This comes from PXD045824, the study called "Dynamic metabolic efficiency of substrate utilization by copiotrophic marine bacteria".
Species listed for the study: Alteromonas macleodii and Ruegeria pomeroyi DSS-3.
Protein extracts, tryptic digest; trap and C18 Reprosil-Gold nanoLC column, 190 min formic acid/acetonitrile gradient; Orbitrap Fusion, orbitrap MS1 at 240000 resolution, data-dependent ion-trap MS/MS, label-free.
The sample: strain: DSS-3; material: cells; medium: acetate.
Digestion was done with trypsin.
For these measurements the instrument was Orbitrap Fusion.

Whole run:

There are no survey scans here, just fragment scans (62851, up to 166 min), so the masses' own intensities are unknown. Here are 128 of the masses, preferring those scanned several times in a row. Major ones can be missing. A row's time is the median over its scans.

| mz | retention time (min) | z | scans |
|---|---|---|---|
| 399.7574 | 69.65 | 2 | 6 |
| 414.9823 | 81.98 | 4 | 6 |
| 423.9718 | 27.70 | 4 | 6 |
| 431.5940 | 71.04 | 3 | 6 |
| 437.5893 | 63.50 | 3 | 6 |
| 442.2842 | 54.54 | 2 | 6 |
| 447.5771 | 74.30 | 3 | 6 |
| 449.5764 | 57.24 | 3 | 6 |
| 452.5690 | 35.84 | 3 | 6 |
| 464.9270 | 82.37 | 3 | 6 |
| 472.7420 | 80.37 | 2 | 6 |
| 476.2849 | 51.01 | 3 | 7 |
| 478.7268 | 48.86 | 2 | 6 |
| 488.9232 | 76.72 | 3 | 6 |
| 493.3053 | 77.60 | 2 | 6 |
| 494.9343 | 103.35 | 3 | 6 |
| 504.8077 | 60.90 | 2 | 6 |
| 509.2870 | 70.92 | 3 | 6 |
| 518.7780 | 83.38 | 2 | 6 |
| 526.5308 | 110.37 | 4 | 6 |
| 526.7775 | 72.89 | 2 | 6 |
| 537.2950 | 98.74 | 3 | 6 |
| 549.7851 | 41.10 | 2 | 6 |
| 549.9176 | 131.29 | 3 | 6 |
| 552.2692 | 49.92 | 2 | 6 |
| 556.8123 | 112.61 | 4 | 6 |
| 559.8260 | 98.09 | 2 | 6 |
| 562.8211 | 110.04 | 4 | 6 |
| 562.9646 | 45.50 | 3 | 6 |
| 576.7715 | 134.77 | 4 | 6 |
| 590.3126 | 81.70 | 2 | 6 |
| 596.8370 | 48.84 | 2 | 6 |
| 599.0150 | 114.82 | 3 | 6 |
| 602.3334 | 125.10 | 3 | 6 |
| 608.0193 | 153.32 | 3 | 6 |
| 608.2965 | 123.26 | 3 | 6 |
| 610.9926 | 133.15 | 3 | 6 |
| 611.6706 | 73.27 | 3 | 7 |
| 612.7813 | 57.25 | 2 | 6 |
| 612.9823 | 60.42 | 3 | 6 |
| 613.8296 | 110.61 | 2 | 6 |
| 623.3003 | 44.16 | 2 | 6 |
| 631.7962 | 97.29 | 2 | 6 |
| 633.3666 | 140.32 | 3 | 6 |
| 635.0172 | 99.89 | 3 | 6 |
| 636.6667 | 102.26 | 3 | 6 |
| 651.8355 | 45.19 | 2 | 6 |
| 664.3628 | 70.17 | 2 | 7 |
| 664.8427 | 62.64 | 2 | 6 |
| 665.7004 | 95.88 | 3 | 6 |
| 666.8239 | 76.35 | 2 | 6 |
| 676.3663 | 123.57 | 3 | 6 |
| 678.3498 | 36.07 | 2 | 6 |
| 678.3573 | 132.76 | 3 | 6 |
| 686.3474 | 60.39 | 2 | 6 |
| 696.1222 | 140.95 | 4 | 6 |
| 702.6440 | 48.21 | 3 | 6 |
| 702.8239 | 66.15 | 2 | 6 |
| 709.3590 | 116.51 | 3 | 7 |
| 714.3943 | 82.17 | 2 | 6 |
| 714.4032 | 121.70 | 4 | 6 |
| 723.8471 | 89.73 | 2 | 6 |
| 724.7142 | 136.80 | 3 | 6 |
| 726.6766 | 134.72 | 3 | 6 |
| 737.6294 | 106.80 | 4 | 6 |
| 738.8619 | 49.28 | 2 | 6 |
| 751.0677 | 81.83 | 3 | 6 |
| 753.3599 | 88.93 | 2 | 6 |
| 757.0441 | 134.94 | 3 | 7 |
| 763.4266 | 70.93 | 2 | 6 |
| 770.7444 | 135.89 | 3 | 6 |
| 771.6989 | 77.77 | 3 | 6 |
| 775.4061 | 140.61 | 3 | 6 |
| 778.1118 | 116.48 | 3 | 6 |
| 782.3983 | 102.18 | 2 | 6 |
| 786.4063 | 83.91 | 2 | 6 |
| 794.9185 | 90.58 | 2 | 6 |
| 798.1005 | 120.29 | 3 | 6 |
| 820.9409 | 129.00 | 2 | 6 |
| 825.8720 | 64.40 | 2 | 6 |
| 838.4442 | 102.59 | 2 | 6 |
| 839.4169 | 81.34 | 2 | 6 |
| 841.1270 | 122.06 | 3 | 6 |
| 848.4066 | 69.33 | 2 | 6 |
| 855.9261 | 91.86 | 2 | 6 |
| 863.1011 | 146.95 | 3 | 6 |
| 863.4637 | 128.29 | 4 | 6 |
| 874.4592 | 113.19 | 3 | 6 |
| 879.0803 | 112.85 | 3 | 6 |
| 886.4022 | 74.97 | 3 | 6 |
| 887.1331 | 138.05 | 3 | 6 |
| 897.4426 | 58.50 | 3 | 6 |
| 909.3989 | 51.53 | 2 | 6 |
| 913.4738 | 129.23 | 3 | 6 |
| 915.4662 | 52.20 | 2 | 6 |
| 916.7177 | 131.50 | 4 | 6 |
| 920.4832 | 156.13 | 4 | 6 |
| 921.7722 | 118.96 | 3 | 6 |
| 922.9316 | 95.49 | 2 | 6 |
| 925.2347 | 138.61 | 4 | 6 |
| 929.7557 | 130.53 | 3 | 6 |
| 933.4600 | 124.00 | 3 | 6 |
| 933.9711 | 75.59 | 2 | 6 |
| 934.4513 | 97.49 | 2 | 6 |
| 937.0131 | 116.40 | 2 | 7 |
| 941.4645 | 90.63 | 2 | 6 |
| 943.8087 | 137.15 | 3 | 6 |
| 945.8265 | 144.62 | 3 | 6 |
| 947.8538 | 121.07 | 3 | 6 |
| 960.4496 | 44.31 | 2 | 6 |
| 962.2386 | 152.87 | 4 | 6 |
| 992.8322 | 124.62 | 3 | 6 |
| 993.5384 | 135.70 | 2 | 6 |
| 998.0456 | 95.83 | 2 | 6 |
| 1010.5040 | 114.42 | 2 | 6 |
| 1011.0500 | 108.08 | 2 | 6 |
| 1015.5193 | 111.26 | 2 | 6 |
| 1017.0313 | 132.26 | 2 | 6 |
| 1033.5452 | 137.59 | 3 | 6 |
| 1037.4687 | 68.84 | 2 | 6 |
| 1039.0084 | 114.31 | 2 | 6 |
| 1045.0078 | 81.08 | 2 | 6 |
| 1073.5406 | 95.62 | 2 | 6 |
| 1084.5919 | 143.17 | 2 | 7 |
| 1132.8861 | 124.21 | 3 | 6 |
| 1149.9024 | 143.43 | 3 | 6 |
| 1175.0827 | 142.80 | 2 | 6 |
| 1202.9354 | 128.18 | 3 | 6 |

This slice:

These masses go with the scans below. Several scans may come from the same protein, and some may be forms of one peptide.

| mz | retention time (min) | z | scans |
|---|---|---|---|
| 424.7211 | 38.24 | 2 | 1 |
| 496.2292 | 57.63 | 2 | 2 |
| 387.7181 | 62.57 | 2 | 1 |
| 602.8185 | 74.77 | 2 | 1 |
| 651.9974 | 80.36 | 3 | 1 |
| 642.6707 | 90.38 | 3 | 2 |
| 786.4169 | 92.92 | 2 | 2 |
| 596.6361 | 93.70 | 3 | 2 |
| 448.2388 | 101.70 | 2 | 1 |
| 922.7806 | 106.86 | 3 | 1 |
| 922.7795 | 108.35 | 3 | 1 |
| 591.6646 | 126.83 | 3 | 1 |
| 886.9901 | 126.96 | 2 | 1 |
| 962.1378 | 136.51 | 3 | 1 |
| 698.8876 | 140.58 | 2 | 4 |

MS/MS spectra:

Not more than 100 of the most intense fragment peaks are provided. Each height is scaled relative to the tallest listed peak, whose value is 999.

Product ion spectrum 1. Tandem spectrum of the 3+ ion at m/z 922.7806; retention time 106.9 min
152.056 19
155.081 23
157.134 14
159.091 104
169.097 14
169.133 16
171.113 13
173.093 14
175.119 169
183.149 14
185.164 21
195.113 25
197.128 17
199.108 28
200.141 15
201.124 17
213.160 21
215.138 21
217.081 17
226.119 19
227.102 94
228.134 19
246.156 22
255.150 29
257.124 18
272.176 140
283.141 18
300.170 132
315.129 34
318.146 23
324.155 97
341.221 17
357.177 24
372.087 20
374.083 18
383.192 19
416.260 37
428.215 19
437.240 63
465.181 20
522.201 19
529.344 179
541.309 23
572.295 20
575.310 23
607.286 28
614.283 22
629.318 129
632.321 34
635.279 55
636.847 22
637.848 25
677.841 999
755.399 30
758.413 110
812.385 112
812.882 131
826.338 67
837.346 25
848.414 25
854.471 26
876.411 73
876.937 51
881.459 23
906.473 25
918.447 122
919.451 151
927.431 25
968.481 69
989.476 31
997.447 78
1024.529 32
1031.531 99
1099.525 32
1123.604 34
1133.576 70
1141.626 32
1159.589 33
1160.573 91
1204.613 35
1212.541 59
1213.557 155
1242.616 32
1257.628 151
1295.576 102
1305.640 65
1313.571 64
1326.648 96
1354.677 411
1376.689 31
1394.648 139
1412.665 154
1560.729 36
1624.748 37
Best hit: WLITC[+57.0215]DHATNTVPPEIC[+57.0215]GGDLGLAR [very strong]
Protein: N-formylglutamate amidohydrolase family protein (SPO3601, Q5LMG2)
Fragment ions:
155.081  internal AT-H2O
159.091  immonium W
169.133  internal VP-CO
171.113  internal LG
173.093  internal AT
175.119  y1
195.113  internal PP
197.128  internal VP
199.108  internal PE-CO
201.124  internal TV
215.138  internal IT
227.102  internal PE
246.156  y2
272.176  a2
300.170  b2
324.155  internal PPE
416.260  y4
437.240  internal PPEI
529.344  y5
629.318  y12++
677.841  y13++
758.413  y8
876.937  y17-NH3++
918.447  y9
997.447  b8
1031.531  y10
1160.573  y11
1212.541  b10
1257.628  y12
1295.576  b11-H2O
1354.677  y13
1394.648  b12-H2O
1412.665  b12

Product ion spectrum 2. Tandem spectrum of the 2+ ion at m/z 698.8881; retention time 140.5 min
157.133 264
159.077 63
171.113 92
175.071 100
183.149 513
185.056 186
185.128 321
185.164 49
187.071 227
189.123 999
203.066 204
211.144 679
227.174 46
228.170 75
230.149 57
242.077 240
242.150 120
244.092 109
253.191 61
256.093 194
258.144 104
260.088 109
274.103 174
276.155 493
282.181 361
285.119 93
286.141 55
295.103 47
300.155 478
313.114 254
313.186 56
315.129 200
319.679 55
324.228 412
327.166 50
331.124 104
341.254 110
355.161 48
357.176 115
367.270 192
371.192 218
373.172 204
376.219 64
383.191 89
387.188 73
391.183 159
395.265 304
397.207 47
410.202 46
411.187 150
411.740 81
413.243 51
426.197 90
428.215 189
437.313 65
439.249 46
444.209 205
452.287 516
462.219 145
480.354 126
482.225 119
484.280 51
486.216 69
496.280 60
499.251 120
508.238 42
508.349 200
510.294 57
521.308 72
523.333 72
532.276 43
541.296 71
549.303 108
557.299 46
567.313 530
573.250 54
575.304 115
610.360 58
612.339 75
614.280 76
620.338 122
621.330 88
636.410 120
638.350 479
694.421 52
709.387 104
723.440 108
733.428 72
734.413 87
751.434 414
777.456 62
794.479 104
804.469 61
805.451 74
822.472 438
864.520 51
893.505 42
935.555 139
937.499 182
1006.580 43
Best hit: LAPLLQDALADSGL [very strong]
Protein: N-formylglutamate amidohydrolase family protein (SPO3601, Q5LMG2)
Fragment ions:
157.133  a2
171.113  y2-H2O
185.128  b2
189.123  y2
242.077  internal DSG-H2O
256.093  internal ADS-H2O
258.144  y3-H2O
260.088  internal DSG
274.103  internal ADS
276.155  y3
282.181  b3
300.155  internal DAL
315.129  internal QDA
324.228  internal PLL
331.124  internal ADSG
357.176  internal LQD
367.270  a4
371.192  internal DALA
373.172  y4-H2O
387.188  internal LADS
391.183  y4
395.265  b4
428.215  internal LQDA
444.209  y5-H2O
452.287  internal PLLQ
462.219  y5
480.354  a5
508.349  b5
567.313  internal PLLQD
575.304  y6
636.410  b6
638.350  internal PLLQDA
723.440  a7
733.428  b7-H2O
734.413  b7-NH3
751.434  b7
794.479  a8
804.469  b8-H2O
805.451  b8-NH3
822.472  b8
935.555  b9

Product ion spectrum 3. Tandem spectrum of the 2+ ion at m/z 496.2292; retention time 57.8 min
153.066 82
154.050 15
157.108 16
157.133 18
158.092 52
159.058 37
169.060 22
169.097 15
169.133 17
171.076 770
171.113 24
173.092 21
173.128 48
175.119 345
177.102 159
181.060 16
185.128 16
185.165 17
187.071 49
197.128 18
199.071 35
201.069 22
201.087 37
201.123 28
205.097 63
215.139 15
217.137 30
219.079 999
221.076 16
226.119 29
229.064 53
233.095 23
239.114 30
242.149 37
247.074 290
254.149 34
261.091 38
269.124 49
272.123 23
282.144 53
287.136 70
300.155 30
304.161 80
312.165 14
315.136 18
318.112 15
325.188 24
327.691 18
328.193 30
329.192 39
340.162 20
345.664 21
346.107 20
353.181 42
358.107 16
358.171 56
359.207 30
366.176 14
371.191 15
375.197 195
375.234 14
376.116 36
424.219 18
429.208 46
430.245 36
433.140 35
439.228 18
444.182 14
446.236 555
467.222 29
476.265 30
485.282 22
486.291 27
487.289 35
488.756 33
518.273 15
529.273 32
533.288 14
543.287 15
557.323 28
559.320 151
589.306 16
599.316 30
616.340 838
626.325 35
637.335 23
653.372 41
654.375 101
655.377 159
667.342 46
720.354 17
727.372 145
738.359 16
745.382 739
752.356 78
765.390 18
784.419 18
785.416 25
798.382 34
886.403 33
Best hit: DMEGLAAER [very strong]
Protein: Pyruvate dehydrogenase complex repressor (pdhR, Q5LNH4)
Fragment ions:
157.108  y1-H2O
157.133  internal LA-CO
158.092  y1-NH3
169.060  internal EG-H2O
171.113  internal GL
173.092  internal AE-CO
175.119  y1
185.128  internal LA
187.071  internal EG
201.087  internal AE
219.079  a2
229.064  b2-H2O
233.095  internal ME-CO
242.149  internal GLA
247.074  b2
261.091  internal ME
272.123  internal AAE
282.144  internal EGL-H2O
287.136  y2-NH3
300.155  internal EGL
304.161  y2
318.112  internal MEG
358.107  b3-H2O
358.171  y3-NH3
371.191  internal EGLA
375.197  y3
376.116  b3
429.208  y4-NH3
433.140  b4
446.236  y4
559.320  y5
599.316  y6-NH3
616.340  y6
727.372  y7-H2O
745.382  y7

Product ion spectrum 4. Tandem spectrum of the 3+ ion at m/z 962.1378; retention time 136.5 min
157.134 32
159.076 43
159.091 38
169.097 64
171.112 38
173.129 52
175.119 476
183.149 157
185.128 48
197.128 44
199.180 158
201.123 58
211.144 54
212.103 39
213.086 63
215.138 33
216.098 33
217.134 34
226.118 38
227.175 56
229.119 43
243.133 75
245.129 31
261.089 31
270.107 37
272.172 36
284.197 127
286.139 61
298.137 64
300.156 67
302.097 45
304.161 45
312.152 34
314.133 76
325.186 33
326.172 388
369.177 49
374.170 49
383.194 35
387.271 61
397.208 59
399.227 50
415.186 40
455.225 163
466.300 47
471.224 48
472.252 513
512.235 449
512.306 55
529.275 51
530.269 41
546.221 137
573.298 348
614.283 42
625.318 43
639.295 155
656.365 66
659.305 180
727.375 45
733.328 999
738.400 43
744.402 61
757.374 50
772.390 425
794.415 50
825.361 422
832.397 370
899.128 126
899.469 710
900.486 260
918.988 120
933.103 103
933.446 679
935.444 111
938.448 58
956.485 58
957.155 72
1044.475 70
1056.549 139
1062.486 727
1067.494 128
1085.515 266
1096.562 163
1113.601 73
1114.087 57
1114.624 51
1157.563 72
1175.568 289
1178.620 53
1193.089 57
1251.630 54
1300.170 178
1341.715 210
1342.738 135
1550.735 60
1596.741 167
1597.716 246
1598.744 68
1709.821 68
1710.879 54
Best hit: LLGLDMEPDTPLDADLLETVC[+57.0215]TPAER [very strong]
Protein: Enterobactin synthase component D (SPO0846, Q5LV56)
Fragment ions:
169.097  internal PA
171.112  internal LG
173.129  internal TV-CO
175.119  y1
183.149  internal PL-CO
199.180  a2
201.123  internal TV
211.144  internal PL
213.086  internal PD
215.138  internal LE-CO
227.175  b2
229.119  internal LD
243.133  internal LE
261.089  internal ME
284.197  b3
286.139  internal GLD
298.137  internal PAE
300.156  internal LDA
302.097  internal DAD
304.161  y2
314.133  internal PDT
326.172  internal PLD
397.208  internal PLDA
455.225  y4-NH3
472.252  y4
512.235  internal PLDAD
512.306  b5
573.298  y5
625.318  internal PLDADL
639.295  internal PDTPLD
733.328  y6
772.390  b7
832.397  y7
933.446  y8
1044.475  y9-H2O
1062.486  y9
1085.515  b10
1157.563  y10-H2O
1175.568  y10
1596.741  b15
1709.821  b16

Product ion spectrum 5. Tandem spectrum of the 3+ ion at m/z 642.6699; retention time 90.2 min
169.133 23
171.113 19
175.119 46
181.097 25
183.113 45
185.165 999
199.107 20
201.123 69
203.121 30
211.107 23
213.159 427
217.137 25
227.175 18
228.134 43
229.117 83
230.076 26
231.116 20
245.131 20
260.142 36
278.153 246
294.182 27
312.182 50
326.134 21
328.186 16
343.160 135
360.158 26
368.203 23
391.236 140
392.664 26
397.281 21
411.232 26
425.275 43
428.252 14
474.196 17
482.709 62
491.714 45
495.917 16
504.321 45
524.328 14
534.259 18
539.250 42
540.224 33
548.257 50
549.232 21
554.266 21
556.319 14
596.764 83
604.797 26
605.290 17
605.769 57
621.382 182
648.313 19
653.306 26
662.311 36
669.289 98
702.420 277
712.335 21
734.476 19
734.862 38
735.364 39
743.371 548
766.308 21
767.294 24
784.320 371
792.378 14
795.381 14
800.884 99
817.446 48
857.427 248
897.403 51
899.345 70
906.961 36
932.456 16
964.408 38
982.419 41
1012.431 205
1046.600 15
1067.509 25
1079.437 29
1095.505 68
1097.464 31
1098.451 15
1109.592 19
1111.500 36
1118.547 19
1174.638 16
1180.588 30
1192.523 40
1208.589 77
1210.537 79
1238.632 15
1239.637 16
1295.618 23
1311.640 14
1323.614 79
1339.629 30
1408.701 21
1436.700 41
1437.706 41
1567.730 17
Best hit: LVIDPNRGEDDPTLLMK [very strong]
Protein: N-formylglutamate amidohydrolase family protein (SPO3601, Q5LMG2)
Fragment ions:
171.113  internal PT-CO
181.097  internal PT-H2O
185.165  a2
199.107  internal PT
201.123  internal ID-CO
213.159  b2
217.137  internal LM-CO
227.175  internal LL
229.117  internal ID
245.131  internal LM
260.142  y2-H2O
278.153  y2
294.182  y5-H2O++
328.186  internal VID
368.203  internal PNR
391.236  y3
425.275  internal PTLL
504.321  y4
534.259  y14+++
554.266  internal PNRGE
556.319  internal PTLLM
669.289  internal PNRGED
702.420  y6
734.862  y13-NH3++
735.364  y13-NH3++ 13C
743.371  y13++
792.378  y14-NH3++
800.884  y14++
817.446  y7
857.427  y15++
906.961  y16++
1118.547  y10

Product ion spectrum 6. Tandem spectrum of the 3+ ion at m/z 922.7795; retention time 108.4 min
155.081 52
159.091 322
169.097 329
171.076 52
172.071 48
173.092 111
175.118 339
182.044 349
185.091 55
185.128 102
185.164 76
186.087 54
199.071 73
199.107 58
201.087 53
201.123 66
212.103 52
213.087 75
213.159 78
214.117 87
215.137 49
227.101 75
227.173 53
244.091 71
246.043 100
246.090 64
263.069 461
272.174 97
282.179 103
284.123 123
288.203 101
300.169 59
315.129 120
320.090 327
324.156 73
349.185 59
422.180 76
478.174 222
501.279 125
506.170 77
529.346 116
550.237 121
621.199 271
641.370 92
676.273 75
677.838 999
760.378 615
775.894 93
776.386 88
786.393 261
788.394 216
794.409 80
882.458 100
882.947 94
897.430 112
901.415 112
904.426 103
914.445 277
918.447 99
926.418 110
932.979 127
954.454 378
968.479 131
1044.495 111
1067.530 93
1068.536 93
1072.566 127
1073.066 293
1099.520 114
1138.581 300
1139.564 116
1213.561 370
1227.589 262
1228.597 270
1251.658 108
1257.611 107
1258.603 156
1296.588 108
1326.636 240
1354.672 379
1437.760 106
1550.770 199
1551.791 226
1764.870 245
The same precursor as scan 1. The peaks in common include scan 1's b2, y1, y5, y9, y12, y13 and y13++.
Best hit: WLITC[+57.0215]DHATNTVPPEIC[+57.0215]GGDLGLAR [strong]
Protein: N-formylglutamate amidohydrolase family protein (SPO3601, Q5LMG2)
Fragment ions:
159.091  immonium W
175.118  y1
272.174  a2
300.169  b2
324.156  internal PPE
529.346  y5
677.838  y13++
901.415  y9-NH3
918.447  y9
926.418  b7
1257.611  y12
1354.672  y13

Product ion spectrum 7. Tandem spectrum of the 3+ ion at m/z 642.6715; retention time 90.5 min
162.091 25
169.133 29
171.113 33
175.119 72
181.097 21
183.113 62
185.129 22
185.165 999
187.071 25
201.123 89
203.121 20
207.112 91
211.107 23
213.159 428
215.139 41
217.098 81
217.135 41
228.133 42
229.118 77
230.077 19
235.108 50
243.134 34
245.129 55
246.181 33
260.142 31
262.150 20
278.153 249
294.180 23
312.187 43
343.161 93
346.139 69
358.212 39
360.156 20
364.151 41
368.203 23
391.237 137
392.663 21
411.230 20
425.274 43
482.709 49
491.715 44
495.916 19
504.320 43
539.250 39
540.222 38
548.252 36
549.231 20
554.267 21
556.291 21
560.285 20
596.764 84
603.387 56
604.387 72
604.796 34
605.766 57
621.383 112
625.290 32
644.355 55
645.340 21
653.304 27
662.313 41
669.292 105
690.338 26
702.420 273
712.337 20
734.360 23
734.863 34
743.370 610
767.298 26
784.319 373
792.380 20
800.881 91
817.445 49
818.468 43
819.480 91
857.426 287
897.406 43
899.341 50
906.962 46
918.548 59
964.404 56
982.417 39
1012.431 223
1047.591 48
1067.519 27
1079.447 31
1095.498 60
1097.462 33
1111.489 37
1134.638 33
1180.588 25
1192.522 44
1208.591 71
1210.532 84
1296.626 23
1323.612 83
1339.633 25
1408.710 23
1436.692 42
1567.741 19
Same precursor as scan 5 and at about the same time. Shared peaks include scan 5's y3, y4, y6, y7, y13++, y14++, y15++ and y16++.
Best hit: LVIDPNRGEDDPTLLMK [very strong]
Protein: N-formylglutamate amidohydrolase family protein (SPO3601, Q5LMG2)
Fragment ions:
185.165  a2
187.071  internal GE
201.123  internal ID-CO
213.159  b2
215.139  internal TL
229.118  internal ID
260.142  y2-H2O
278.153  y2
294.180  y5-H2O++
368.203  internal PNR
391.237  y3
425.274  internal PTLL
504.320  y4
554.267  internal PNRGE
669.292  internal PNRGED
702.420  y6
734.360  y13-H2O++
734.863  y13-NH3++
743.370  y13++
800.881  y14++
817.445  y7
857.426  y15++
906.962  y16++

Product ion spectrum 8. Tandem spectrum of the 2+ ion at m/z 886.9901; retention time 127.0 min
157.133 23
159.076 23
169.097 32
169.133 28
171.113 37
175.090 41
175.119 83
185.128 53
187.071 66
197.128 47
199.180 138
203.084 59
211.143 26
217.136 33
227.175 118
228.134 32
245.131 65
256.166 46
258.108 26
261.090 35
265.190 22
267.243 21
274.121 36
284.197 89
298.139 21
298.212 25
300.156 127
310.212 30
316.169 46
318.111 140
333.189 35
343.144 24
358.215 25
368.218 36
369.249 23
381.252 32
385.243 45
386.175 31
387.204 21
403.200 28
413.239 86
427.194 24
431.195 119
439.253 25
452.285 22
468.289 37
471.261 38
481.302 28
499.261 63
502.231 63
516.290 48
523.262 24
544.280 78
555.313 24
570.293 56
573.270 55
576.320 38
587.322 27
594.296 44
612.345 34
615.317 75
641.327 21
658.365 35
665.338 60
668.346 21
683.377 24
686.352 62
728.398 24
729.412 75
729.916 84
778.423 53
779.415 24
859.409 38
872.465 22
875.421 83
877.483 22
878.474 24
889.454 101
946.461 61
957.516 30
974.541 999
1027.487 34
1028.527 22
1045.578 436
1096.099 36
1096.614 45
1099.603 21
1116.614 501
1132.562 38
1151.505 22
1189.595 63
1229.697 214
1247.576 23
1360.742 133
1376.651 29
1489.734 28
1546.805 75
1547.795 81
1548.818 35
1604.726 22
Best hit: LLGEMLAAPVIAANFSR [very strong]
Protein: N-formylglutamate amidohydrolase family protein (SPO3601, Q5LMG2)
Fragment ions:
157.133  internal LA-CO
159.076  internal GE-CO
169.097  internal AP
169.133  internal PV-CO
171.113  internal LG
175.119  y1
185.128  internal LA
187.071  internal GE
197.128  internal PV
199.180  a2
217.136  internal ML-CO
227.175  b2
245.131  internal ML
256.166  internal LAA
261.090  internal EM
284.197  b3
300.156  internal LGE
310.212  internal PVI
316.169  internal MLA
318.111  internal GEM
381.252  internal APVI
385.243  a4
387.204  internal MLAA
413.239  b4
431.195  internal LGEM
452.285  internal PVIAA
523.262  y4
544.280  b5
594.296  y5
665.338  y6
728.398  b7
778.423  y7
877.483  y8
878.474  prec-NH3++
957.516  y9-NH3
974.541  y9
1045.578  y10
1116.614  y11
1229.697  y12
1360.742  y13
1546.805  y15
Likely interfering peptide: MAASAADVINLDLEDSVAPSDKDSAR, charge 3, m/z 887.76; its peaks: b2 203.084, b3 274.121, y3 333.189, y8 875.421, y9 946.461, y11 1132.562

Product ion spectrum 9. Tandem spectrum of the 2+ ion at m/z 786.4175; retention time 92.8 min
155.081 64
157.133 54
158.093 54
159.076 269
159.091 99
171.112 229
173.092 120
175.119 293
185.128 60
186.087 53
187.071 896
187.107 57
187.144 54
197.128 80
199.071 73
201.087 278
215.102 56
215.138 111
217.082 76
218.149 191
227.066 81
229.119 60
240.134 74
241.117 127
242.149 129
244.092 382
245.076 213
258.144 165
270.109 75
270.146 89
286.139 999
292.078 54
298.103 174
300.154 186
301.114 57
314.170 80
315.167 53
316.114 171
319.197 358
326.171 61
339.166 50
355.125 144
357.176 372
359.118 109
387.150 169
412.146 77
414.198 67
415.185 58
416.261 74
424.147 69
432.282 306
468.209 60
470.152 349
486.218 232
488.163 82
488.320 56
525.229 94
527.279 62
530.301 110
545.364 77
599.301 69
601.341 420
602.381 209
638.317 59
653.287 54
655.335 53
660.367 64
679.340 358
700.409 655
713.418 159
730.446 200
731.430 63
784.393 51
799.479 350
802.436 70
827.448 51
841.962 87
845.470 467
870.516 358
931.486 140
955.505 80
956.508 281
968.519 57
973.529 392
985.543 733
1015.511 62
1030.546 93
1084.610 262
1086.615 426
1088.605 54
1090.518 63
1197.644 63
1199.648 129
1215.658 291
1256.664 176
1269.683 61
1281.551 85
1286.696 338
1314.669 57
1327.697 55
Best hit: DAVAELQDQGLLTAK [very strong]
Protein: Pyruvate dehydrogenase complex repressor (pdhR, Q5LNH4)
Fragment ions:
155.081  internal TA-H2O
158.093  internal QG-CO
159.076  a2
171.112  internal AV
173.092  internal TA
186.087  internal QG
187.071  b2
187.144  internal LT-CO
197.128  internal LT-H2O
201.087  internal AE
215.138  internal LT
218.149  y2
242.149  internal LQ
244.092  internal QD
258.144  a3
286.139  b3
300.154  internal VAE
301.114  internal DQG
314.170  internal AEL
319.197  y3
339.166  b4-H2O
357.176  b4
414.198  internal DQGL
432.282  y4
468.209  b5-H2O
486.218  b5
545.364  y5
599.301  b6
602.381  y6
713.418  y7-NH3
730.446  y7
845.470  y8
956.508  y9-NH3
973.529  y9
1086.615  y10
1197.644  y11-H2O
1215.658  y11
1286.696  y12

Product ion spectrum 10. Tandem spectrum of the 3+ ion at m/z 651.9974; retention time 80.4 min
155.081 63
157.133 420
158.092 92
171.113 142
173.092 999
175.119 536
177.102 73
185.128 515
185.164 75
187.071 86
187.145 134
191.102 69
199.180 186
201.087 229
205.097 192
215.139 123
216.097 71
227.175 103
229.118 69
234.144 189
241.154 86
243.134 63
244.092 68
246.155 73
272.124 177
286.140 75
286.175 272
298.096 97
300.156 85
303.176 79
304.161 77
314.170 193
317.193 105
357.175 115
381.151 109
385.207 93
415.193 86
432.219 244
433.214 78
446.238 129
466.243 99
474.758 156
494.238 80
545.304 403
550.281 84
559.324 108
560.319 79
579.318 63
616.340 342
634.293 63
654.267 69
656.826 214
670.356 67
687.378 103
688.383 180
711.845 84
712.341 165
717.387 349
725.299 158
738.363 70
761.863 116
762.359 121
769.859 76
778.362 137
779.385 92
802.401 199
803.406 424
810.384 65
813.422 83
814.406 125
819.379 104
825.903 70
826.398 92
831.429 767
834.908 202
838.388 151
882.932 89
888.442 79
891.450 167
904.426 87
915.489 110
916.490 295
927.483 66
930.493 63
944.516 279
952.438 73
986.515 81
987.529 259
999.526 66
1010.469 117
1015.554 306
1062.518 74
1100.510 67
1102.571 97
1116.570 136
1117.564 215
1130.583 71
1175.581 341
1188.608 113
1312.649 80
Best hit: TAILDQHC[+57.0215]AINTALQER [very strong]
Protein: Pyruvate dehydrogenase complex repressor (pdhR, Q5LNH4)
Fragment ions:
155.081  b2-H2O
157.133  internal AI-CO
158.092  y1-NH3
173.092  b2
175.119  y1
185.128  internal AI
199.180  internal IL-CO
216.097  internal NT
227.175  internal IL
229.118  internal LD
244.092  internal DQ
286.175  b3
298.096  internal HC[+57.0215]
304.161  y2
357.175  internal LDQ
381.151  internal DQH
415.193  y3-NH3
432.219  y3
494.238  internal LDQH
545.304  y4
616.340  y5
656.826  y11++
711.845  y12-H2O++
712.341  y12-NH3++
717.387  y6
769.859  y13-NH3++
778.362  y13++
813.422  y7-H2O
814.406  y7-NH3
826.398  y14-NH3++
831.429  y7
834.908  y14++
882.932  y15-NH3++
891.450  y15++
927.483  y8-NH3
944.516  y8
1010.469  b9
1015.554  y9
1175.581  y10
1312.649  y11

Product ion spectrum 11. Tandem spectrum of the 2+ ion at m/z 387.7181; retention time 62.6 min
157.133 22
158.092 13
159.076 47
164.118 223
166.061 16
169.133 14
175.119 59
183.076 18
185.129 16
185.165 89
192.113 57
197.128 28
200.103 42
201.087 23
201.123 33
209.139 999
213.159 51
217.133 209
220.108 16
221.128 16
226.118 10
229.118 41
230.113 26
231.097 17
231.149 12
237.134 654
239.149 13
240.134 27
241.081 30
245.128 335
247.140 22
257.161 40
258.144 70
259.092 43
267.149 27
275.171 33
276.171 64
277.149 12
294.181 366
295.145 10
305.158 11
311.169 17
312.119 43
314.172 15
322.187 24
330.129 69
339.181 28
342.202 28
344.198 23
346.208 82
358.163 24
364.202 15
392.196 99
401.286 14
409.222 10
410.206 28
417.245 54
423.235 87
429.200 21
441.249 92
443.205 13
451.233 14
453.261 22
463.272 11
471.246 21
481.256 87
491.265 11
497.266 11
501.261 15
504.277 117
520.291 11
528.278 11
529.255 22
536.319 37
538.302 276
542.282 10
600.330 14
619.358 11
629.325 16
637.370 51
Best hit: no confident match
Some peaks fit a peptide that may have been co-isolated: LVEEALSAAQK, charge 3, m/z 386.88; its peaks: b2 213.159, y2 275.171, b3 342.202, y3 346.208, y4 417.245, b4 471.246, y5 504.277, b5 542.282

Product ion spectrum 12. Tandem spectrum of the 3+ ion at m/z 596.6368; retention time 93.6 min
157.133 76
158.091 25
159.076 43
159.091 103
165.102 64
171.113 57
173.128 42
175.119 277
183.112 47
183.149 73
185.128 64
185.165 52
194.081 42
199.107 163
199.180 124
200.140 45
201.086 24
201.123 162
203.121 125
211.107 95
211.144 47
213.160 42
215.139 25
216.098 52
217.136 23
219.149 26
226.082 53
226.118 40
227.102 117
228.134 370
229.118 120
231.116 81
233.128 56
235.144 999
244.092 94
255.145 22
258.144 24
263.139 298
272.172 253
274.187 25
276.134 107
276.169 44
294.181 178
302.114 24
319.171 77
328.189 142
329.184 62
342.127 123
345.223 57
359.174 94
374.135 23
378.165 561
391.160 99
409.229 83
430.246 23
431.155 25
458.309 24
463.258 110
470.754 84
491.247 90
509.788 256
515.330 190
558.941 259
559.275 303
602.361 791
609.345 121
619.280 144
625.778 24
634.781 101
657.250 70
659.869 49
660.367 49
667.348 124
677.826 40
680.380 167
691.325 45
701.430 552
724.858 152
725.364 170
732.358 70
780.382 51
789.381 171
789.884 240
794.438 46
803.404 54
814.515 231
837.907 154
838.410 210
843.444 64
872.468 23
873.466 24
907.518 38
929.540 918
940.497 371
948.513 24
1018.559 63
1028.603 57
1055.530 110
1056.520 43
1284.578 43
Best hit: VQMVFQDPYASLHPR [very strong]
Protein: Peptide/opine/nickel uptake family ABC transporter, ATP-binding protein (SPO1547, Q5LT67)
Fragment ions:
158.091  y1-NH3
175.119  y1
200.140  a2
211.107  b2-NH3
228.134  b2
255.145  y2-NH3
272.172  y2
359.174  b3
409.229  y3
470.754  y8++
609.345  y5
680.380  y6
843.444  y7
940.497  y8
1055.530  y9
Likely interfering peptide: YVDLVSGIAVR, charge 2, m/z 596.34; its peaks: b2 263.139, y2 274.187, y3 345.223, b3 378.165, y4 458.309, b4 491.247, y5 515.330, y6 602.361, y7 701.430, y8 814.515, y9 929.540, y10 1028.603

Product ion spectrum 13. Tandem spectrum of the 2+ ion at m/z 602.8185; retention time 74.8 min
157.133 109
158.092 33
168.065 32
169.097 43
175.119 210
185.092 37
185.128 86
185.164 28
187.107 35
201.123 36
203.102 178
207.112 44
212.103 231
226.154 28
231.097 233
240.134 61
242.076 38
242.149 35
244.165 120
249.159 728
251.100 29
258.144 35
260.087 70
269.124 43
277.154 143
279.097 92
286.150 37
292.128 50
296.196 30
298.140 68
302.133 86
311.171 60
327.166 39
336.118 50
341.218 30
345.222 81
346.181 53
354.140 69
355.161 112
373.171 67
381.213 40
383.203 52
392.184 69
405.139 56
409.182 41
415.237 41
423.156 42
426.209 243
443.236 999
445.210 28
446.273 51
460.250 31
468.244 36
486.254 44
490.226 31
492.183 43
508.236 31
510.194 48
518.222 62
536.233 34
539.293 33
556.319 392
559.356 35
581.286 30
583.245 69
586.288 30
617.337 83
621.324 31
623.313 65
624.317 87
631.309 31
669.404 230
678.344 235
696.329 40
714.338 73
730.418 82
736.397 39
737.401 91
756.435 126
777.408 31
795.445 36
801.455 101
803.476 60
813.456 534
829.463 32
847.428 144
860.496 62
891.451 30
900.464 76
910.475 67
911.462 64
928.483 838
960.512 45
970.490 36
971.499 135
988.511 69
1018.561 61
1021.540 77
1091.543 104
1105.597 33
Best hit: LYDGSIIPGNR [very strong]
Protein: N-formylglutamate amidohydrolase family protein (SPO3601, Q5LMG2)
Fragment ions:
158.092  y1-NH3
175.119  y1
201.123  internal SI
240.134  internal GSI-H2O
242.076  internal DGS-H2O
249.159  a2
251.100  internal YD-CO
258.144  internal GSI
260.087  internal DGS
269.124  internal PGN
277.154  b2
279.097  internal YD
336.118  internal YDG
346.181  y3
373.171  internal DGSI
392.184  b3
426.209  y4-NH3
443.236  y4
508.236  a5
518.222  b5-H2O
536.233  b5
539.293  y5-NH3
556.319  y5
631.309  b6-H2O
669.404  y6
756.435  y7
795.445  y8-H2O
813.456  y8
910.475  y9-H2O
911.462  y9-NH3
928.483  y9
1091.543  y10
Likely interfering peptide: LAGYAISNQLR, charge 2, m/z 603.33; its peaks: b2 185.128, b3 242.149, y5 617.337, y6 730.418, y7 801.455, y9 1021.540

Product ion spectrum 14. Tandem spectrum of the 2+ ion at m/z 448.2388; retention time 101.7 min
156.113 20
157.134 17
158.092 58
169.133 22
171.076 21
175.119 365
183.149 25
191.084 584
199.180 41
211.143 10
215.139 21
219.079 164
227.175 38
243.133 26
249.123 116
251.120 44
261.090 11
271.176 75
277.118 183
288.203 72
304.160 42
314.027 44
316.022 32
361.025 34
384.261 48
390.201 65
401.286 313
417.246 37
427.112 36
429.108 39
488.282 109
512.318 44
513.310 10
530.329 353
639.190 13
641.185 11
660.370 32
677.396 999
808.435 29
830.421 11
Best hit: SMFELLR [very strong]
Protein: Pyruvate dehydrogenase complex repressor (pdhR, Q5LNH4)
Fragment ions:
158.092  y1-NH3
175.119  y1
191.084  a2
199.180  internal LL-CO
215.139  internal EL-CO
219.079  b2
227.175  internal LL
243.133  internal EL
249.123  internal FE-CO
271.176  y2-NH3
277.118  internal FE
288.203  y2
384.261  y3-NH3
390.201  internal FEL
401.286  y3
512.318  y4-H2O
530.329  y4
660.370  y5-NH3
677.396  y5
808.435  y6

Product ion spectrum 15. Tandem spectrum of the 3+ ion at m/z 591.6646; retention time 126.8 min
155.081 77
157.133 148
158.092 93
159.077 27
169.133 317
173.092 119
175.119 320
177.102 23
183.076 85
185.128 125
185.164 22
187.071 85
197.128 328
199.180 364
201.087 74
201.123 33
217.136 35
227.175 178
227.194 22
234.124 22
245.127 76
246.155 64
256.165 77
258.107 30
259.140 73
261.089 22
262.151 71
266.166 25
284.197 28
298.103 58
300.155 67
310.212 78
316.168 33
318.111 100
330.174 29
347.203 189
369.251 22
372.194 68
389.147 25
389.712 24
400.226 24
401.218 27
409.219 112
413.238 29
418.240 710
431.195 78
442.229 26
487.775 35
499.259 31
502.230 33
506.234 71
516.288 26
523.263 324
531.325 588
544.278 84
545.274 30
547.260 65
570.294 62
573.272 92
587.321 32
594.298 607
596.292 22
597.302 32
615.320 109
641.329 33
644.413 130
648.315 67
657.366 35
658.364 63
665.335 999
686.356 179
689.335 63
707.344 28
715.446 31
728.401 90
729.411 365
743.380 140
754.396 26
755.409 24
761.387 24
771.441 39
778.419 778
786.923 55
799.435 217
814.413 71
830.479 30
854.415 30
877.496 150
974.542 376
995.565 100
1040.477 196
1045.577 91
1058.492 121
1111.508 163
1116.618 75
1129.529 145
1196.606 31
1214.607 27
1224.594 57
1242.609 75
The same neutral mass as scan 8, in a different charge state and at about the same time. The peaks in common include that scan's y4, y5, y6, y7, y8, y9, y10 and y11.
Best hit: LLGEMLAAPVIAANFSR [very strong]
Protein: N-formylglutamate amidohydrolase family protein (SPO3601, Q5LMG2)
Fragment ions:
157.133  internal LA-CO
158.092  y1-NH3
159.077  internal GE-CO
169.133  internal PV-CO
175.119  y1
185.128  internal LA
187.071  internal GE
197.128  internal PV
199.180  a2
227.175  b2
245.127  y2-NH3
256.165  internal LAA
261.089  internal EM
262.151  y2
284.197  b3
300.155  internal LGE
310.212  internal PVI
316.168  internal MLA
318.111  internal GEM
389.712  y7++
409.219  y3
413.238  b4
431.195  internal LGEM
487.775  y9++
506.234  y4-NH3
516.288  a5
523.263  y4
544.278  b5
594.298  y5
648.315  y6-NH3
657.366  b6
665.335  y6
728.401  b7
761.387  y7-NH3
771.441  a8
778.419  y7
799.435  b8
877.496  y8
974.542  y9
995.565  b10
1045.577  y10
1116.618  y11
Likely interfering peptide: EADPVRGFADALIAATR, charge 3, m/z 591.65; its peaks: b2 201.087, y3 347.203, y4 418.240, y5 531.325, y6 644.413, y7 715.446, b10 1058.492, b11 1129.529, b12 1242.609

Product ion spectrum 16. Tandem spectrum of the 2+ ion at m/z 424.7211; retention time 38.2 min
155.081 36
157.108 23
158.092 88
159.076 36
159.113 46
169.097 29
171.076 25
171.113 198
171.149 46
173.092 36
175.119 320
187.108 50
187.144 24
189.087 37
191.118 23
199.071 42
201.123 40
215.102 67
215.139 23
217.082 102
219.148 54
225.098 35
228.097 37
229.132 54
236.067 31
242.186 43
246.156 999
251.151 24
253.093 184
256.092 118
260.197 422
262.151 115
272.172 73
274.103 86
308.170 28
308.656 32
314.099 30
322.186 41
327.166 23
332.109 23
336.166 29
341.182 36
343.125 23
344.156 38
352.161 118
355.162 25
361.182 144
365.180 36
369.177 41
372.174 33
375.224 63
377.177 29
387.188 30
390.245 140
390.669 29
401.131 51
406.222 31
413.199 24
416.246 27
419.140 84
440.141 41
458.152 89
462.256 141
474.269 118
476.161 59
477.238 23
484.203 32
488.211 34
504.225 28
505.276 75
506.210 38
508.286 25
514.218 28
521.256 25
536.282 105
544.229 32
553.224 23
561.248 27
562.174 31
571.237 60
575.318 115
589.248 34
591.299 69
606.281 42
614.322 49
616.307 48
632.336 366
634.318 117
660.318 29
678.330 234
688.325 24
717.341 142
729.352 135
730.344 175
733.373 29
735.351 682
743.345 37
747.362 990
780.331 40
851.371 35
Best hit: LGSESDLK [very strong]
Protein: Pyruvate dehydrogenase complex repressor (pdhR, Q5LNH4)
Fragment ions:
171.113  b2
242.186  y2-H2O
256.092  internal GSE-H2O
260.197  y2
274.103  internal GSE
314.099  internal ESD-H2O
332.109  internal ESD
369.177  b4-H2O
375.224  y3
387.188  b4
419.140  internal SESD
462.256  y4
561.248  a6
571.237  b6-H2O
589.248  b6
591.299  y5
660.318  y6-H2O
678.330  y6
717.341  y7-H2O
735.351  y7
Likely interfering peptide: DHVALVEDSRK, charge 3, m/z 423.56; its peaks: b2 253.093, b3 352.161, y3 390.245, y4 505.276, b5 536.282, y5 634.318

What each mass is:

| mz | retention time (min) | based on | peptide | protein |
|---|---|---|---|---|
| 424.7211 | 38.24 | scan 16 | LGSESDLK | pdhR |
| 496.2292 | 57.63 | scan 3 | DMEGLAAER | pdhR |
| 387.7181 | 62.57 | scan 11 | not assigned | - |
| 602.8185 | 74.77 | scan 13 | LYDGSIIPGNR | N-formylglutamate amidohydrolase family protein (Q5LMG2) |
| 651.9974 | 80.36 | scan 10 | TAILDQHC[+57.0215]AINTALQER | pdhR |
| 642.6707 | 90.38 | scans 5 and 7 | LVIDPNRGEDDPTLLMK | N-formylglutamate amidohydrolase family protein (Q5LMG2) |
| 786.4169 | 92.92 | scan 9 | DAVAELQDQGLLTAK | pdhR |
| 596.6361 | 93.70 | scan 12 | VQMVFQDPYASLHPR | Peptide/opine/nickel uptake family ABC transporter, ATP-binding protein (Q5LT67) |
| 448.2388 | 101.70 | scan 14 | SMFELLR | pdhR |
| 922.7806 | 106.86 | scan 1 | WLITC[+57.0215]DHATNTVPPEIC[+57.0215]GGDLGLAR | N-formylglutamate amidohydrolase family protein (Q5LMG2) |
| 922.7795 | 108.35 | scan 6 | WLITC[+57.0215]DHATNTVPPEIC[+57.0215]GGDLGLAR | N-formylglutamate amidohydrolase family protein (Q5LMG2) |
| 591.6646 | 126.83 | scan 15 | LLGEMLAAPVIAANFSR | N-formylglutamate amidohydrolase family protein (Q5LMG2) |
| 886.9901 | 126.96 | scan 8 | LLGEMLAAPVIAANFSR | N-formylglutamate amidohydrolase family protein (Q5LMG2) |
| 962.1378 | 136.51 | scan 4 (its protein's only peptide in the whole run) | LLGLDMEPDTPLDADLLETVC[+57.0215]TPAER | Enterobactin synthase component D (Q5LV56) (rests on one peptide) |
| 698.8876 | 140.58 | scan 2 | LAPLLQDALADSGL | N-formylglutamate amidohydrolase family protein (Q5LMG2) |

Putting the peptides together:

- Scans 1, 2, 5, 6, 7, 8, 13 and 15: 5 peptides of N-formylglutamate amidohydrolase family protein (SPO3601, Q5LMG2). These scans cover residues 17-41, 60-104 and 232-245 of its 245 residues.
- Scans 3, 9, 10, 14 and 16: 5 peptides of Pyruvate dehydrogenase complex repressor (pdhR, Q5LNH4). These scans cover residues 53-67, 106-114, 118-125, 172-178 and 196-212 of its 256 residues.